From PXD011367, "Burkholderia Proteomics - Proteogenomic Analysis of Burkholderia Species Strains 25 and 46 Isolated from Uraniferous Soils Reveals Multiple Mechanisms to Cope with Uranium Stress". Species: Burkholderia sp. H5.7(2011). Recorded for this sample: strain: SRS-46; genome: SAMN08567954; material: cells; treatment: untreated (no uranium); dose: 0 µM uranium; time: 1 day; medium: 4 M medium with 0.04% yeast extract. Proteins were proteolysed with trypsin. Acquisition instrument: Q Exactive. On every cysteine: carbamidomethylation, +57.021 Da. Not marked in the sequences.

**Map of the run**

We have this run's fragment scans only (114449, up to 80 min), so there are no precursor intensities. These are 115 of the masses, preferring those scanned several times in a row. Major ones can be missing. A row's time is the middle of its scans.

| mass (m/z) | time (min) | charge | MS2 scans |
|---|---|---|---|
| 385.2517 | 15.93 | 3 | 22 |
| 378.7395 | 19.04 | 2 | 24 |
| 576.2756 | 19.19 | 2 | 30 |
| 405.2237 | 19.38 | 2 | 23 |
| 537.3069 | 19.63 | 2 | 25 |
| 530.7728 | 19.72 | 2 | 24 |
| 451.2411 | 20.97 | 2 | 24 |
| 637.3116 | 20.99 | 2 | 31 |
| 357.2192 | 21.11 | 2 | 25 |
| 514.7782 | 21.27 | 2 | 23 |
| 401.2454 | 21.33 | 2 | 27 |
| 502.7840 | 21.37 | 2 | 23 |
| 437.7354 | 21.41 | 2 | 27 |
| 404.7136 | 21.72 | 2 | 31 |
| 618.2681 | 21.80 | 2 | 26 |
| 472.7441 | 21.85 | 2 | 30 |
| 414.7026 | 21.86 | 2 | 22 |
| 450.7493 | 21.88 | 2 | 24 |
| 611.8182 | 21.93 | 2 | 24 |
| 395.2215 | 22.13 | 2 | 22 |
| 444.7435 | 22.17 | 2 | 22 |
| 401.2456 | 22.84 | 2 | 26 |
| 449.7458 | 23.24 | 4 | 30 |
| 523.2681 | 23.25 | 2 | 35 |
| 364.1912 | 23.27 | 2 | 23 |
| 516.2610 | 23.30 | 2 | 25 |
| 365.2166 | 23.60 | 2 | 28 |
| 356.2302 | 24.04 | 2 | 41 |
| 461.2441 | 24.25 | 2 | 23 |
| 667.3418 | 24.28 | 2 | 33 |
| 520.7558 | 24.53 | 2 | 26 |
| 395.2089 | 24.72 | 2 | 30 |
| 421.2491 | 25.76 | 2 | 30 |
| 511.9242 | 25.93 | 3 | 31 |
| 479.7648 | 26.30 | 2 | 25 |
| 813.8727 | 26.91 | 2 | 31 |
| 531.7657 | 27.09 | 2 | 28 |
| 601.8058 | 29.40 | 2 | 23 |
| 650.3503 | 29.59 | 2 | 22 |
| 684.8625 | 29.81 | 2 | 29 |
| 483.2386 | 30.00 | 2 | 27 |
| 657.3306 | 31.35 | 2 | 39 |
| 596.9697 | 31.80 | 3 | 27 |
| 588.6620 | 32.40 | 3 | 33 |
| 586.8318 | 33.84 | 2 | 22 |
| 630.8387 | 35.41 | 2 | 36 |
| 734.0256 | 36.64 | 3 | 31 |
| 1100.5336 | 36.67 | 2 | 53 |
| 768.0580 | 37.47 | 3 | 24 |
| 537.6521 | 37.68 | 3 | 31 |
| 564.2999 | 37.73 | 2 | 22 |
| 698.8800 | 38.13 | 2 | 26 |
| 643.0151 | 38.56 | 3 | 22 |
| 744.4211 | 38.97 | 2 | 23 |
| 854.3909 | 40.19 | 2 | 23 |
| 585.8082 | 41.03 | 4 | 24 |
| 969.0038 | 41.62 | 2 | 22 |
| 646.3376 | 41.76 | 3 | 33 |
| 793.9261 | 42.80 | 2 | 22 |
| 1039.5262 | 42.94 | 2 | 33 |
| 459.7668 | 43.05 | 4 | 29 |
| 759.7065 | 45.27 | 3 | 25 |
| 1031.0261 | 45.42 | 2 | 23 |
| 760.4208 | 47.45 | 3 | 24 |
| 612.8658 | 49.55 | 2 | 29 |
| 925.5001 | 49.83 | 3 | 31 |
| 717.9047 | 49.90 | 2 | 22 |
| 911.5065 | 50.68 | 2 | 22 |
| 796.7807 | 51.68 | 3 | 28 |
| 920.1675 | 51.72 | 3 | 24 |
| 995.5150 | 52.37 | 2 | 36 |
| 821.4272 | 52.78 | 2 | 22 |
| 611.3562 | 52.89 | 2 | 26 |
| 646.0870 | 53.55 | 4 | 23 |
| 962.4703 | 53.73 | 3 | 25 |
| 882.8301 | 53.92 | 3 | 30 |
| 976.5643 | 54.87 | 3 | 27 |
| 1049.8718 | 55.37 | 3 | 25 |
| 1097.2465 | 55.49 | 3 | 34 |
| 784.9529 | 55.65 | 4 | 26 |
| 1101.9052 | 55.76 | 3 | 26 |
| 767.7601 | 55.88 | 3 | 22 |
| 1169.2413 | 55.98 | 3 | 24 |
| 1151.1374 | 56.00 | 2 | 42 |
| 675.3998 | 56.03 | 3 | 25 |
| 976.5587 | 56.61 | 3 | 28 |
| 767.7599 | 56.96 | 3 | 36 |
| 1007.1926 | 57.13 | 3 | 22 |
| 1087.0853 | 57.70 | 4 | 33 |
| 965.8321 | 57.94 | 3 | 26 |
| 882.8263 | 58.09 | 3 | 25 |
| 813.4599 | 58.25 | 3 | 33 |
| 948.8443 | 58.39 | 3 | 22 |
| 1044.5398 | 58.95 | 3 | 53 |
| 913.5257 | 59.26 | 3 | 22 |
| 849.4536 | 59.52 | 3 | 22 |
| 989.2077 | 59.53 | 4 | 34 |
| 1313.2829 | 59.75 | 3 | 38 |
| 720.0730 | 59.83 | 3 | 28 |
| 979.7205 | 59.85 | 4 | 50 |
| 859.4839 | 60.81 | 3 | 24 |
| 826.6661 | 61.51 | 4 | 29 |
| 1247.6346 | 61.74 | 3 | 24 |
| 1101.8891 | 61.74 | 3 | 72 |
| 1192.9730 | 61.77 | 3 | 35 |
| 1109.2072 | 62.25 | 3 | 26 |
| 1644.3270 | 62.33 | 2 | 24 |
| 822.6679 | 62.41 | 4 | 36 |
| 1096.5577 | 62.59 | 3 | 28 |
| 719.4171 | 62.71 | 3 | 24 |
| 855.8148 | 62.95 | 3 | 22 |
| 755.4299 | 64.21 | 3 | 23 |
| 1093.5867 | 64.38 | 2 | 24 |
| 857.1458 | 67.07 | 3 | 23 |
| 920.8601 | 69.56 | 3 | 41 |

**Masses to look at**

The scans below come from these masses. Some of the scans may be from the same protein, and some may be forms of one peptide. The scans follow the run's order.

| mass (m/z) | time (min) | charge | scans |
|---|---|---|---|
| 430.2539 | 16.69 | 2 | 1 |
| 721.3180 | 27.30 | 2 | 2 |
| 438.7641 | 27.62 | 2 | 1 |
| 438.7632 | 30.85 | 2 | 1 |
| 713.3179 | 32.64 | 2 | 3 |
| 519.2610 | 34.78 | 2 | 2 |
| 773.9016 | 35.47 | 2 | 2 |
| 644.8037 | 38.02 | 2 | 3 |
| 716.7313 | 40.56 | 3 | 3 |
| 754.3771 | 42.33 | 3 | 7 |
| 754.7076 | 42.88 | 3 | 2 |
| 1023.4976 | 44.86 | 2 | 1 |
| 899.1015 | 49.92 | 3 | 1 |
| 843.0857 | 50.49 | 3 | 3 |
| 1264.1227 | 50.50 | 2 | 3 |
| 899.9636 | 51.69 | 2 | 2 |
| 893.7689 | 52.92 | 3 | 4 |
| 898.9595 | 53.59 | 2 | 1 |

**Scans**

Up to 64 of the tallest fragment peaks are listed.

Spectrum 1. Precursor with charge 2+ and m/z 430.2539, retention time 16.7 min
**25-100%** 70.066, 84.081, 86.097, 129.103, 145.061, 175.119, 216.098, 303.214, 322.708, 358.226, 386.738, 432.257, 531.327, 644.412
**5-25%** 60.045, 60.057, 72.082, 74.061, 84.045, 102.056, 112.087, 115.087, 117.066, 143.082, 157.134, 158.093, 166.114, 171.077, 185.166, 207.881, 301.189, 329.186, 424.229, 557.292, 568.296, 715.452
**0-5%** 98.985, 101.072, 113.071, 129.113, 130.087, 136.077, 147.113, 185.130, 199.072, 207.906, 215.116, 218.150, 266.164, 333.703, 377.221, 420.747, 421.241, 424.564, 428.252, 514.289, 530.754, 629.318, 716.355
Marked peaks:
175.119	y1+
303.214	y2+
432.257	y3+
531.327	y4+
266.164	y4++
644.412	y5+
322.708	y5++
715.452	y6+
358.226	y6++
386.738	y7++
145.061	b2+
216.098	b3+
329.186	b4+
428.252	b5+
557.292	b6+
158.093	y1-NH3+
60.045	a1+
117.066	a2+
301.189	a4+
157.134	internal AL-CO
185.130	internal AL
72.082	V immonium
84.045	E-H2O immonium
84.081	K-NH3 immonium
86.097	L/I immonium
102.056	E immonium
112.087	R-NH3 immonium
129.113	R immonium
Ranking:
1. SGALVEKR | 99%

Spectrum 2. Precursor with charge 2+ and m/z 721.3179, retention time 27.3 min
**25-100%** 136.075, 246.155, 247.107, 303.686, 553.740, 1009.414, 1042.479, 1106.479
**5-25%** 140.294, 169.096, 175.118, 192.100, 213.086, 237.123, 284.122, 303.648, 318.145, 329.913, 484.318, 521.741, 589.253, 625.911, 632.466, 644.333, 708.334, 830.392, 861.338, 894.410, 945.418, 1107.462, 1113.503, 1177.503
Marked peaks:
175.118	y1+
246.155	y2+
708.334	y6+
894.410	y8+
1009.414	y9+
1106.479	y10+
553.740	y10++
1177.503	y11+
589.253	y11++
644.333	y6-CH4SO+
830.392	y8-CH4SO+
945.418	y9-CH4SO+
1042.479	y10-CH4SO+
521.741	y10-CH4SO++
247.107	b2-H2O+
318.145	b3-H2O+
237.123	a2+
169.096	internal AP
213.086	internal PD
284.122	internal APD
136.075	Y immonium
Ranking:
1. YTAPDADTM(+15.99)VDAR | 99%

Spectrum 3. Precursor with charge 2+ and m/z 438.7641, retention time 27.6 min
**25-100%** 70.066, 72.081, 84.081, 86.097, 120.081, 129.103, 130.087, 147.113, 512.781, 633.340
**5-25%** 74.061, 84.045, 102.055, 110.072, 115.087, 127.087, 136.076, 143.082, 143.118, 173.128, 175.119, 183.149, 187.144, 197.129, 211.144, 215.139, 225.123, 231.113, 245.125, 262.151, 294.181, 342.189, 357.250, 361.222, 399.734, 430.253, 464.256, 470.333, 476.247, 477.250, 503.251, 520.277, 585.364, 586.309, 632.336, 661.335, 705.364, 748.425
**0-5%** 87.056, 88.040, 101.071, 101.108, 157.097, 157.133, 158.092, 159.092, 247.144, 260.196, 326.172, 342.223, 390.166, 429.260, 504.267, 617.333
Marked peaks:
147.113	y1+
260.196	y2+
357.250	y3+
470.333	y4+
585.364	y5+
748.425	y6+
520.277	b4+
617.333	b5+
129.103	y1-H2O+
130.087	y1-NH3+
390.166	b3-NH3+
503.251	b4-NH3+
101.108	a1+
430.253	precursor-NH3++
326.172	internal DLP
70.066	P immonium
84.081	K-NH3 immonium
86.097	L/I immonium
88.040	D immonium
136.076	Y immonium
Ranking:
1. KYDLPIK | 99%

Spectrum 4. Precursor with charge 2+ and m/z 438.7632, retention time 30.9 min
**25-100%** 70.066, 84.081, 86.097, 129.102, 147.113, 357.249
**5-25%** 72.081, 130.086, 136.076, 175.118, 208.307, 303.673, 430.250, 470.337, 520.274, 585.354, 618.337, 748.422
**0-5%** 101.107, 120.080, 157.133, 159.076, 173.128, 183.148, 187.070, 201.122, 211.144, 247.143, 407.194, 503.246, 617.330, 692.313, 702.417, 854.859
The same precursor as scan 3, but 3 min later. Recurring here: that scan's b4+, b5+, y1+, y3+, y4+, y5+ and y6+.
Marked peaks:
147.113	y1+
357.249	y3+
470.337	y4+
585.354	y5+
748.422	y6+
407.194	b3+
520.274	b4+
617.330	b5+
129.102	y1-H2O+
130.086	y1-NH3+
503.246	b4-NH3+
101.107	a1+
430.250	precursor-NH3++
183.148	internal LP-CO
211.144	internal LP
70.066	P immonium
84.081	K-NH3 immonium
86.097	L/I immonium
136.076	Y immonium
Ranking:
1. KYDLPIK | 99%

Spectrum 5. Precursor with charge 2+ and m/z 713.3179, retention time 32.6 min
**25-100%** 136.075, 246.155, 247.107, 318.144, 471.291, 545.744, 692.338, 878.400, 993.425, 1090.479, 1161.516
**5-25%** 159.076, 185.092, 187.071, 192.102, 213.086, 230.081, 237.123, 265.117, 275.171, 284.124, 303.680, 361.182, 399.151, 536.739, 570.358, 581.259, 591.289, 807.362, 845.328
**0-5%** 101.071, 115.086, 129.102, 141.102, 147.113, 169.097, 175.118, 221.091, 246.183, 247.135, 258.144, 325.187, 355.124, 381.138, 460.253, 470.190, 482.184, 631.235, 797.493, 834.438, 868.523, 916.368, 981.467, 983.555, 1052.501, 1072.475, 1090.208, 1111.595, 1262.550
Against scan 2, this peptide measures about 16.00 Da lighter. Recurring here: scan 2's y1+ and y2+. Moved by the same mass, divided by the ion's charge: scan 2's y6+ to 692.338, y8+ to 878.400, y9+ to 993.425, y10+ to 1090.479, y10++ to 545.744.
Marked peaks:
175.118	y1+
246.155	y2+
361.182	y3+
460.253	y4+
591.289	y5+
692.338	y6+
807.362	y7+
878.400	y8+
993.425	y9+
1090.479	y10+
545.744	y10++
1161.516	y11+
581.259	y11++
265.117	b2+
1072.475	y10-H2O+
536.739	y10-H2O++
247.107	b2-H2O+
318.144	b3-H2O+
237.123	a2+
141.102	internal AP-CO
169.097	internal AP
185.092	internal PD-CO
213.086	internal PD
284.124	internal APD
399.151	internal PDAD
631.235	internal PDADTM
136.075	Y immonium
Ranking:
1. YTAPDADTMVDAR | 99%
Probable second peptide in the scan: DAEGADANLVPVQK, 2+, precursor 713.86. Ions: y1+ 147.113, b2+ 187.071, y2+ 275.171, y4+ 471.291, y5+ 570.358, y8+ 868.523, y9+ 983.555

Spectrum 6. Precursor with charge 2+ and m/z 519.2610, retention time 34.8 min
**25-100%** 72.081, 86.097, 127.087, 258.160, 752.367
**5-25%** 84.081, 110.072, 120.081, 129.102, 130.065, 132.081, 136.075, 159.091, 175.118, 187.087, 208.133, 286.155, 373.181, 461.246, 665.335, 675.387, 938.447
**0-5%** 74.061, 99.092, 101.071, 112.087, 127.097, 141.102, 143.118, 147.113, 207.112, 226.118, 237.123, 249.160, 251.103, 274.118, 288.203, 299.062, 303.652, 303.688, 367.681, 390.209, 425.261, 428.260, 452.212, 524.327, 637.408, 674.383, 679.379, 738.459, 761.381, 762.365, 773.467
Marked peaks:
175.118	y1+
390.209	y3+
461.246	y4+
665.335	y6+
752.367	y7+
938.447	y8+
286.155	b2+
367.681	y7-H2O++
258.160	a2+
274.118	internal WS
72.081	V immonium
74.061	T immonium
112.087	R-NH3 immonium
120.081	F immonium
159.091	W immonium
Ranking:
1. VWSFGATNR | 99%

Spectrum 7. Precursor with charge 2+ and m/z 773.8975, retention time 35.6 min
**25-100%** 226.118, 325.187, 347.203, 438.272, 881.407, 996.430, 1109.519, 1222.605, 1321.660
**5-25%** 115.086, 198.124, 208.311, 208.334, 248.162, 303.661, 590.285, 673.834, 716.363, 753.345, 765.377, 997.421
Marked peaks:
347.203	y3+
590.285	y6+
753.345	y7+
881.407	y8+
996.430	y9+
1109.519	y10+
1222.605	y11+
1321.660	y12+
226.118	b2+
325.187	b3+
438.272	b4+
716.363	y13-H2O++
198.124	a2+
765.377	precursor-NH3++
Ranking:
1. PQVLIDQYGADTAR | 99%

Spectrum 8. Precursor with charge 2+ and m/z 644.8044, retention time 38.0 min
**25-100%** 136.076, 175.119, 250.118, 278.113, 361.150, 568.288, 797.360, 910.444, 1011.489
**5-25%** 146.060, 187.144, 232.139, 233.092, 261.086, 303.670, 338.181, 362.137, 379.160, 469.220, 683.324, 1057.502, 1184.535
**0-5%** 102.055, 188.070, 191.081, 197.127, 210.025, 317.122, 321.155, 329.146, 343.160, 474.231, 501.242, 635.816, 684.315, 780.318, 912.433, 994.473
Marked peaks:
175.119	y1+
338.181	y2+
469.220	y3+
568.288	y4+
797.360	y6+
910.444	y7+
1011.489	y8+
278.113	b2+
379.160	b3+
321.155	y2-NH3+
994.473	y8-NH3+
261.086	b2-NH3+
361.150	b3-H2O+
362.137	b3-NH3+
474.231	b4-H2O+
250.118	a2+
329.146	internal NDV
343.160	internal IND
136.076	Y immonium
Ranking:
1. NYTINDVMYR | 99%

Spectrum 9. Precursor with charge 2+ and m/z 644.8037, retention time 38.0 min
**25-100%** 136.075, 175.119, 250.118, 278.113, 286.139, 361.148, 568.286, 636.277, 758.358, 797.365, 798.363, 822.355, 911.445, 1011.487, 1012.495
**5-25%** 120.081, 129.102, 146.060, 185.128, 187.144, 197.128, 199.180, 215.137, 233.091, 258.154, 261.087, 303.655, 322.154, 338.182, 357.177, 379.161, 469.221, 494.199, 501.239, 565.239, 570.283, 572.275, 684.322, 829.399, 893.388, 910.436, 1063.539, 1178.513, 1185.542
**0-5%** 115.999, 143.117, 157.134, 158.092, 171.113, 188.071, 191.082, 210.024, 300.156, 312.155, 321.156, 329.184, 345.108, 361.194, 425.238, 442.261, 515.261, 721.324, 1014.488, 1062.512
The same precursor as scan 8 and at about the same time. Recurring here: that scan's b3+, y1+, y2+, y3+, y4+, y6+, y7+ and y8+.
Marked peaks:
175.119	y1+
338.182	y2+
469.221	y3+
568.286	y4+
797.365	y6+
910.436	y7+
1011.487	y8+
278.113	b2+
379.161	b3+
721.324	b6+
158.092	y1-NH3+
321.156	y2-NH3+
261.087	b2-NH3+
361.148	b3-H2O+
250.118	a2+
329.184	internal TIN
136.075	Y immonium
Ranking:
1. NYTINDVMYR | 99%

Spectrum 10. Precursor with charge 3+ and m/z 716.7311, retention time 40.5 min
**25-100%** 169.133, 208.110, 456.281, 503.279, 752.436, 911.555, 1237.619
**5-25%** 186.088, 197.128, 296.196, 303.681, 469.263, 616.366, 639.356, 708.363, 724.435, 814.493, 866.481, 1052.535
Marked peaks:
503.279	y5+
616.366	y6+
814.493	y8+
911.555	y9+
456.281	y9++
639.356	b7+
752.436	b8+
866.481	b9+
469.263	b10++
1052.535	b11+
1237.619	b13+
708.363	b15-H2O++
169.133	internal PV-CO
186.088	internal NA
197.128	internal PV
296.196	internal PVV
Ranking:
1. GRPVGATLNADGQPVVLGGIEK | 90%

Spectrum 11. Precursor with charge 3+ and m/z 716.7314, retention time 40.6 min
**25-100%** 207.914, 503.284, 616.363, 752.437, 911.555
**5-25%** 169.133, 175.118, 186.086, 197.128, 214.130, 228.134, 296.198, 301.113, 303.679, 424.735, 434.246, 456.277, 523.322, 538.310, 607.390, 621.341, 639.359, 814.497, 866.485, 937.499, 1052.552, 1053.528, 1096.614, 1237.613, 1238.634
The same precursor as scan 10 and at about the same time. The peaks in common include that scan's b9+, b11+, b13+, y5+, y6+, y8+, y9+ and y9++.
Marked peaks:
503.284	y5+
616.363	y6+
814.497	y8+
911.555	y9+
456.277	y9++
214.130	b2+
538.310	b6+
639.359	b7+
752.437	b8+
866.485	b9+
1052.552	b11+
1237.613	b13+
621.341	b7-H2O+
424.735	b9-H2O++
169.133	internal PV-CO
186.086	internal NA
197.128	internal PV
228.134	internal LN
296.198	internal PVV
301.113	internal NAD
523.322	internal PVVLGG
Ranking:
1. GRPVGATLNADGQPVVLGGIEK | 90%

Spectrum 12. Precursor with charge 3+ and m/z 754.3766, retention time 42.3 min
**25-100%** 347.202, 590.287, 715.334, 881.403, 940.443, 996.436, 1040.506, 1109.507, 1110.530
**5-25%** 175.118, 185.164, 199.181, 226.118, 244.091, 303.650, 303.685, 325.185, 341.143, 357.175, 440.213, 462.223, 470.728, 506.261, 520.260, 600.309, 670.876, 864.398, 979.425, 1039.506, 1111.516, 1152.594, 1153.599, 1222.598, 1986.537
Compared with scan 7, this peptide measures about 714.33 Da heavier. The peaks in common include scan 7's y3+, y6+, y8+, y9+, y10+ and y11+. Shifted by that mass: that scan's b2+ to 940.443 (b9+ here), b3+ to 1039.506 (b10+ here), b4+ to 1152.594 (b11+ here).
Marked peaks:
175.118	y1+
347.202	y3+
462.223	y4+
590.287	y6+
881.403	y8+
996.436	y9+
1109.507	y10+
1222.598	y11+
600.309	b6+
715.334	b7+
940.443	b9+
470.728	b9++
1039.506	b10+
520.260	b10++
1152.594	b11+
226.118	internal PQ
244.091	internal DQ
325.185	internal PQV
341.143	internal DPQ
357.175	internal IDQ
440.213	internal VDPQ
1040.506	b10+ iso1
1153.599	b11+ iso1
Ranking:
1. SKNNGVDPQVLIDQYGADTAR | 99%

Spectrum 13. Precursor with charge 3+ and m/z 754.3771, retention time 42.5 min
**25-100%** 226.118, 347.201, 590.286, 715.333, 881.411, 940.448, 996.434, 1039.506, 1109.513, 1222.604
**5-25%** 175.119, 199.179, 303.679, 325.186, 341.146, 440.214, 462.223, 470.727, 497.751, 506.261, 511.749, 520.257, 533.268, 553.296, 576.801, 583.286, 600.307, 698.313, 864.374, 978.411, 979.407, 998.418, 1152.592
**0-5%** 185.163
Same precursor as scan 12 and at about the same time. The peaks in common include scan 12's y1+, y3+, y4+, y6+, y8+, y9+, y10+ and y11+.
Marked peaks:
175.119	y1+
347.201	y3+
462.223	y4+
533.268	y5+
590.286	y6+
881.411	y8+
996.434	y9+
1109.513	y10+
1222.604	y11+
600.307	b6+
715.333	b7+
940.448	b9+
470.727	b9++
1039.506	b10+
520.257	b10++
1152.592	b11+
576.801	b11++
864.374	y8-NH3+
978.411	y9-H2O+
979.407	y9-NH3+
583.286	b6-NH3+
698.313	b7-NH3+
511.749	b10-NH3++
226.118	internal PQ
325.186	internal PQV
341.146	internal DPQ
440.214	internal VDPQ
Ranking:
1. SKNNGVDPQVLIDQYGADTAR | 99%

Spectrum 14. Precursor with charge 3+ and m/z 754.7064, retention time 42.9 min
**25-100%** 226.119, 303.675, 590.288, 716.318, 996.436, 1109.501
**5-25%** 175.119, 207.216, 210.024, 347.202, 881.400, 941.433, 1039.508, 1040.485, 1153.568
Relative to scan 13, this peptide measures about 0.99 Da heavier. Shared peaks include that scan's y1+, y3+, y6+, y8+, y9+ and y10+. Moved by the same mass: scan 13's b7+ to 716.318, b9+ to 941.433, b10+ to 1040.485, b11+ to 1153.568.
Marked peaks:
175.119	y1+
347.202	y3+
590.288	y6+
881.400	y8+
996.436	y9+
1109.501	y10+
716.318	b7+
941.433	b9+
1040.485	b10+
1153.568	b11+
226.119	internal PQ
Ranking:
1. SKNN(+0.98)GVDPQVLIDQYGADTAR | 75%
2. SKN(+0.98)NGVDPQVLIDQYGADTAR | 15%
The site of the modification is ambiguous.

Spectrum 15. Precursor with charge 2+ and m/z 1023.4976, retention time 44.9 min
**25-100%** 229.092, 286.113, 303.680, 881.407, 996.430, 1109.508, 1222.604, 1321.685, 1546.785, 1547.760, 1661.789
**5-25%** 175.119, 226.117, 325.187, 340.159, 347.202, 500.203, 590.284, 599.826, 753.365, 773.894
Relative to scan 12, the neutral mass is about 215.13 Da lighter. The peaks in common include that scan's y1+, y3+, y6+, y8+, y9+, y10+ and y11+. Shifted by that mass: scan 12's b7+ to 500.203 (b5+ here).
Marked peaks:
175.119	y1+
347.202	y3+
590.284	y6+
753.365	y7+
881.407	y8+
996.430	y9+
1109.508	y10+
1222.604	y11+
1321.685	y12+
1546.785	y14+
773.894	y14++
1661.789	y15+
229.092	b2+
286.113	b3+
500.203	b5+
226.117	internal PQ
325.187	internal PQV
Ranking:
1. NNGVDPQVLIDQYGADTAR | 99%

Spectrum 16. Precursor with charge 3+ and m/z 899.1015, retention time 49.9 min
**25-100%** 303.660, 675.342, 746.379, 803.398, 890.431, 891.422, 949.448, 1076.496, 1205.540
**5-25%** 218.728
Marked peaks:
675.342	y7+
746.379	y8+
803.398	y9+
890.431	y10+
1076.496	y11+
1205.540	y12+
949.448	y18++
Ranking:
1. LFTM(+15.99)FAAPPEQQLEWSGAGVEGASR | 90%

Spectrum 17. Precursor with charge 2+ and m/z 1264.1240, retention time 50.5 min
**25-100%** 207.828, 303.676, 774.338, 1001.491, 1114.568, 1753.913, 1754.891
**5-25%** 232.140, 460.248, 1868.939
Marked peaks:
232.140	y2+
460.248	y4+
1001.491	y9+
1114.568	y10+
1753.913	y16+
1868.939	y17+
774.338	b7+
Ranking:
1. TGTVNWDPVDQTVLANEQVIDGR | 90%

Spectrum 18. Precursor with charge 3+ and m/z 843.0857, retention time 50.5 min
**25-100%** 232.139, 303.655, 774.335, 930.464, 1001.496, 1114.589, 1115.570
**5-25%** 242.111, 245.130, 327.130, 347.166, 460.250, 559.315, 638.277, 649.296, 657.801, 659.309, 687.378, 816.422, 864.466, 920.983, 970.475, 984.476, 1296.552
Same neutral mass as scan 17, at another charge and at about the same time. Shared peaks include scan 17's b7+, y2+, y4+, y9+ and y10+.
Marked peaks:
232.139	y2+
347.166	y3+
460.250	y4+
559.315	y5+
687.378	y6+
816.422	y7+
930.464	y8+
1001.496	y9+
1114.589	y10+
659.309	b6+
774.335	b7+
970.475	b9+
984.476	y9-NH3+
242.111	b3-H2O+
Ranking:
1. TGTVNWDPVDQTVLANEQVIDGR | 99%

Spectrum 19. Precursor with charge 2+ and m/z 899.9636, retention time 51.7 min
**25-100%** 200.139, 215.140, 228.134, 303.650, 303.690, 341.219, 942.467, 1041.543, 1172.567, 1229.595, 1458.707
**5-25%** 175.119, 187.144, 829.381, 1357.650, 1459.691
Marked peaks:
175.119	y1+
829.381	y6+
942.467	y7+
1041.543	y8+
1172.567	y9+
1229.595	y10+
1357.650	y11+
1458.707	y12+
228.134	b2+
341.219	b3+
200.139	a2+
187.144	internal LT-CO
215.140	internal LT
Ranking:
1. NLLTQGMVLNETFYR | 99%

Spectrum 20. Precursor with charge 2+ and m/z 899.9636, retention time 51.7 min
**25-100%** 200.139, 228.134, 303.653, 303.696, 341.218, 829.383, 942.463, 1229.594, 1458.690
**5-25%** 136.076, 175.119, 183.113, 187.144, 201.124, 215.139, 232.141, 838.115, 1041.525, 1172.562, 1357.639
Same precursor as scan 19 and at about the same time. Shared peaks include scan 19's y1+, y6+, y7+, y8+, y9+, y10+, y11+ and y12+.
Marked peaks:
175.119	y1+
829.383	y6+
942.463	y7+
1041.525	y8+
1172.562	y9+
1229.594	y10+
1357.639	y11+
1458.690	y12+
228.134	b2+
341.218	b3+
200.139	a2+
187.144	internal LT-CO
215.139	internal LT
136.076	Y immonium
Ranking:
1. NLLTQGMVLNETFYR | 99%

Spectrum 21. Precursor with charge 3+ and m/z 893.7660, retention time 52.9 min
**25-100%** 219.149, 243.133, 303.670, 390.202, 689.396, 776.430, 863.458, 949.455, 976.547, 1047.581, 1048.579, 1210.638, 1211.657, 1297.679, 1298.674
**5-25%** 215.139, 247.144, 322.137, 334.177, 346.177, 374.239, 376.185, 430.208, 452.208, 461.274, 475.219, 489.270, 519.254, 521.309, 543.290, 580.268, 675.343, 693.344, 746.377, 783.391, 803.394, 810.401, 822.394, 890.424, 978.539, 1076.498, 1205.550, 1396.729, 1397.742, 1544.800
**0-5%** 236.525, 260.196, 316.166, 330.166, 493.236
Compared with scan 16, the neutral mass is about 16.01 Da lighter. Recurring here: that scan's y7+, y8+, y9+, y10+, y11+, y12+ and y18++.
Marked peaks:
390.202	y4+
519.254	y5+
675.343	y7+
746.377	y8+
803.394	y9+
890.424	y10+
1076.498	y11+
1205.550	y12+
949.455	y18++
316.166	y3-NH3+
693.344	b6-H2O+
580.268	internal PPEQQ
Ranking:
1. LFTMFAAPPEQQLEWSGAGVEGASR | 90%
Probable second peptide in the scan: LEFVSYALSSPAFNIK, 2+, precursor 893.48. Ions: b2+ 243.133, y2+ 260.196, y3+ 374.239, b4+ 489.270, y4+ 521.309, y6+ 689.396, y7+ 776.430, b7+ 810.401, y8+ 863.458, y9+ 976.547, y10+ 1047.581, y11+ 1210.638, y12+ 1297.679

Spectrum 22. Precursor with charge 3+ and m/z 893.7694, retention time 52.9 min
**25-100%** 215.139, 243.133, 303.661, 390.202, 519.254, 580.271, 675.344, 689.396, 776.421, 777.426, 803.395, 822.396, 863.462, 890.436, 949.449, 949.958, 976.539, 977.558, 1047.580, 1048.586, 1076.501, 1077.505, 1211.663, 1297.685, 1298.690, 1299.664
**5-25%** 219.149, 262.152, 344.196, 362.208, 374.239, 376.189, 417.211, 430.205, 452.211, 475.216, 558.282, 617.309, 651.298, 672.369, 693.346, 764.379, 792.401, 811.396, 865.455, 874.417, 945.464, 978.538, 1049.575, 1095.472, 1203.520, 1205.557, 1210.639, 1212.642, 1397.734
Same precursor as scan 21 and at about the same time. The peaks in common include scan 21's y5+, y7+, y9+, y10+, y11+, y12+ and y18++.
Marked peaks:
262.152	y2+
519.254	y5+
675.344	y7+
803.395	y9+
890.436	y10+
1076.501	y11+
1205.557	y12+
949.449	y18++
362.208	b3+
344.196	b3-H2O+
693.346	b6-H2O+
764.379	b7-H2O+
580.271	internal PPEQQ
949.958	y18++ iso1
1077.505	y11+ iso1
Ranking:
1. LFTMFAAPPEQQLEWSGAGVEGASR | 90%
Probable second peptide in the scan: LEFVSYALSSPAFNIK, 2+, precursor 893.48. Ions: b2+ 243.133, y3+ 374.239, b3+ 390.202, y6+ 689.396, y8+ 863.462, y10+ 1047.580, y12+ 1297.685

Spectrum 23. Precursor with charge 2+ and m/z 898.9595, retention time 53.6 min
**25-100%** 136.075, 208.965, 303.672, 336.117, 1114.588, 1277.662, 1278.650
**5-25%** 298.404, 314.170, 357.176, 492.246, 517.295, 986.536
Marked peaks:
517.295	y5+
986.536	y10+
1277.662	y13+
336.117	b3+
357.176	internal DGLA
136.075	Y immonium
Ranking:
1. YDGLAYGAAVDAIAADLK | 60%
2. another sequence or form | 40%

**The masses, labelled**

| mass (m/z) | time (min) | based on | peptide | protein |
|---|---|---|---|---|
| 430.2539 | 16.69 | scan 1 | SGALVEKR | leuS |
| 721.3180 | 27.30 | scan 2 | YTAPDADTM(+15.99)VDAR | leuS |
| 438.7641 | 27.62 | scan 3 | KYDLPIK | leuS |
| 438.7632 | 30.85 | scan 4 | KYDLPIK | leuS |
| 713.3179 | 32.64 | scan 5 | YTAPDADTMVDAR | leuS |
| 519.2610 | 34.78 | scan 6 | VWSFGATNR | leuS |
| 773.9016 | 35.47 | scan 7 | PQVLIDQYGADTAR | leuS |
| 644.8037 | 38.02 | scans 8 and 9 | NYTINDVMYR | leuS |
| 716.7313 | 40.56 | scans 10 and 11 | GRPVGATLNADGQPVVLGGIEK | a variant or close relative of leuS |
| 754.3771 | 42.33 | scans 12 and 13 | SKNNGVDPQVLIDQYGADTAR | leuS |
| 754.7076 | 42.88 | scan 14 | SKNN(+0.98)GVDPQVLIDQYGADTAR (site uncertain) | leuS |
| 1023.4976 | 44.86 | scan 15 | NNGVDPQVLIDQYGADTAR | leuS |
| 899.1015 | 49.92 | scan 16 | LFTM(+15.99)FAAPPEQQLEWSGAGVEGASR | leuS |
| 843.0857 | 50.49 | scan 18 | TGTVNWDPVDQTVLANEQVIDGR | leuS |
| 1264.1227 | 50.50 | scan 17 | TGTVNWDPVDQTVLANEQVIDGR | leuS |
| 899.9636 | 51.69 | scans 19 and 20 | NLLTQGMVLNETFYR | leuS |
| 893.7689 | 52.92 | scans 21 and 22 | LFTMFAAPPEQQLEWSGAGVEGASR | leuS |
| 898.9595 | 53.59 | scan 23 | YDGLAYGAAVDAIAADLK (uncertain) | a variant or close relative of leuS, if the peptide is right |

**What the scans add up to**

- Scans 1, 2, 3, 4, 5, 6, 7, 8, 9, 10, 11, 12, 13, 14, 15, 16, 17, 18, 19, 20, 21 and 22: 12 peptides of Leucine--tRNA ligase (leuS, A0AAE8NIJ8, Burkholderia cepacia) or of its close relatives. Scan 23 may belong here too.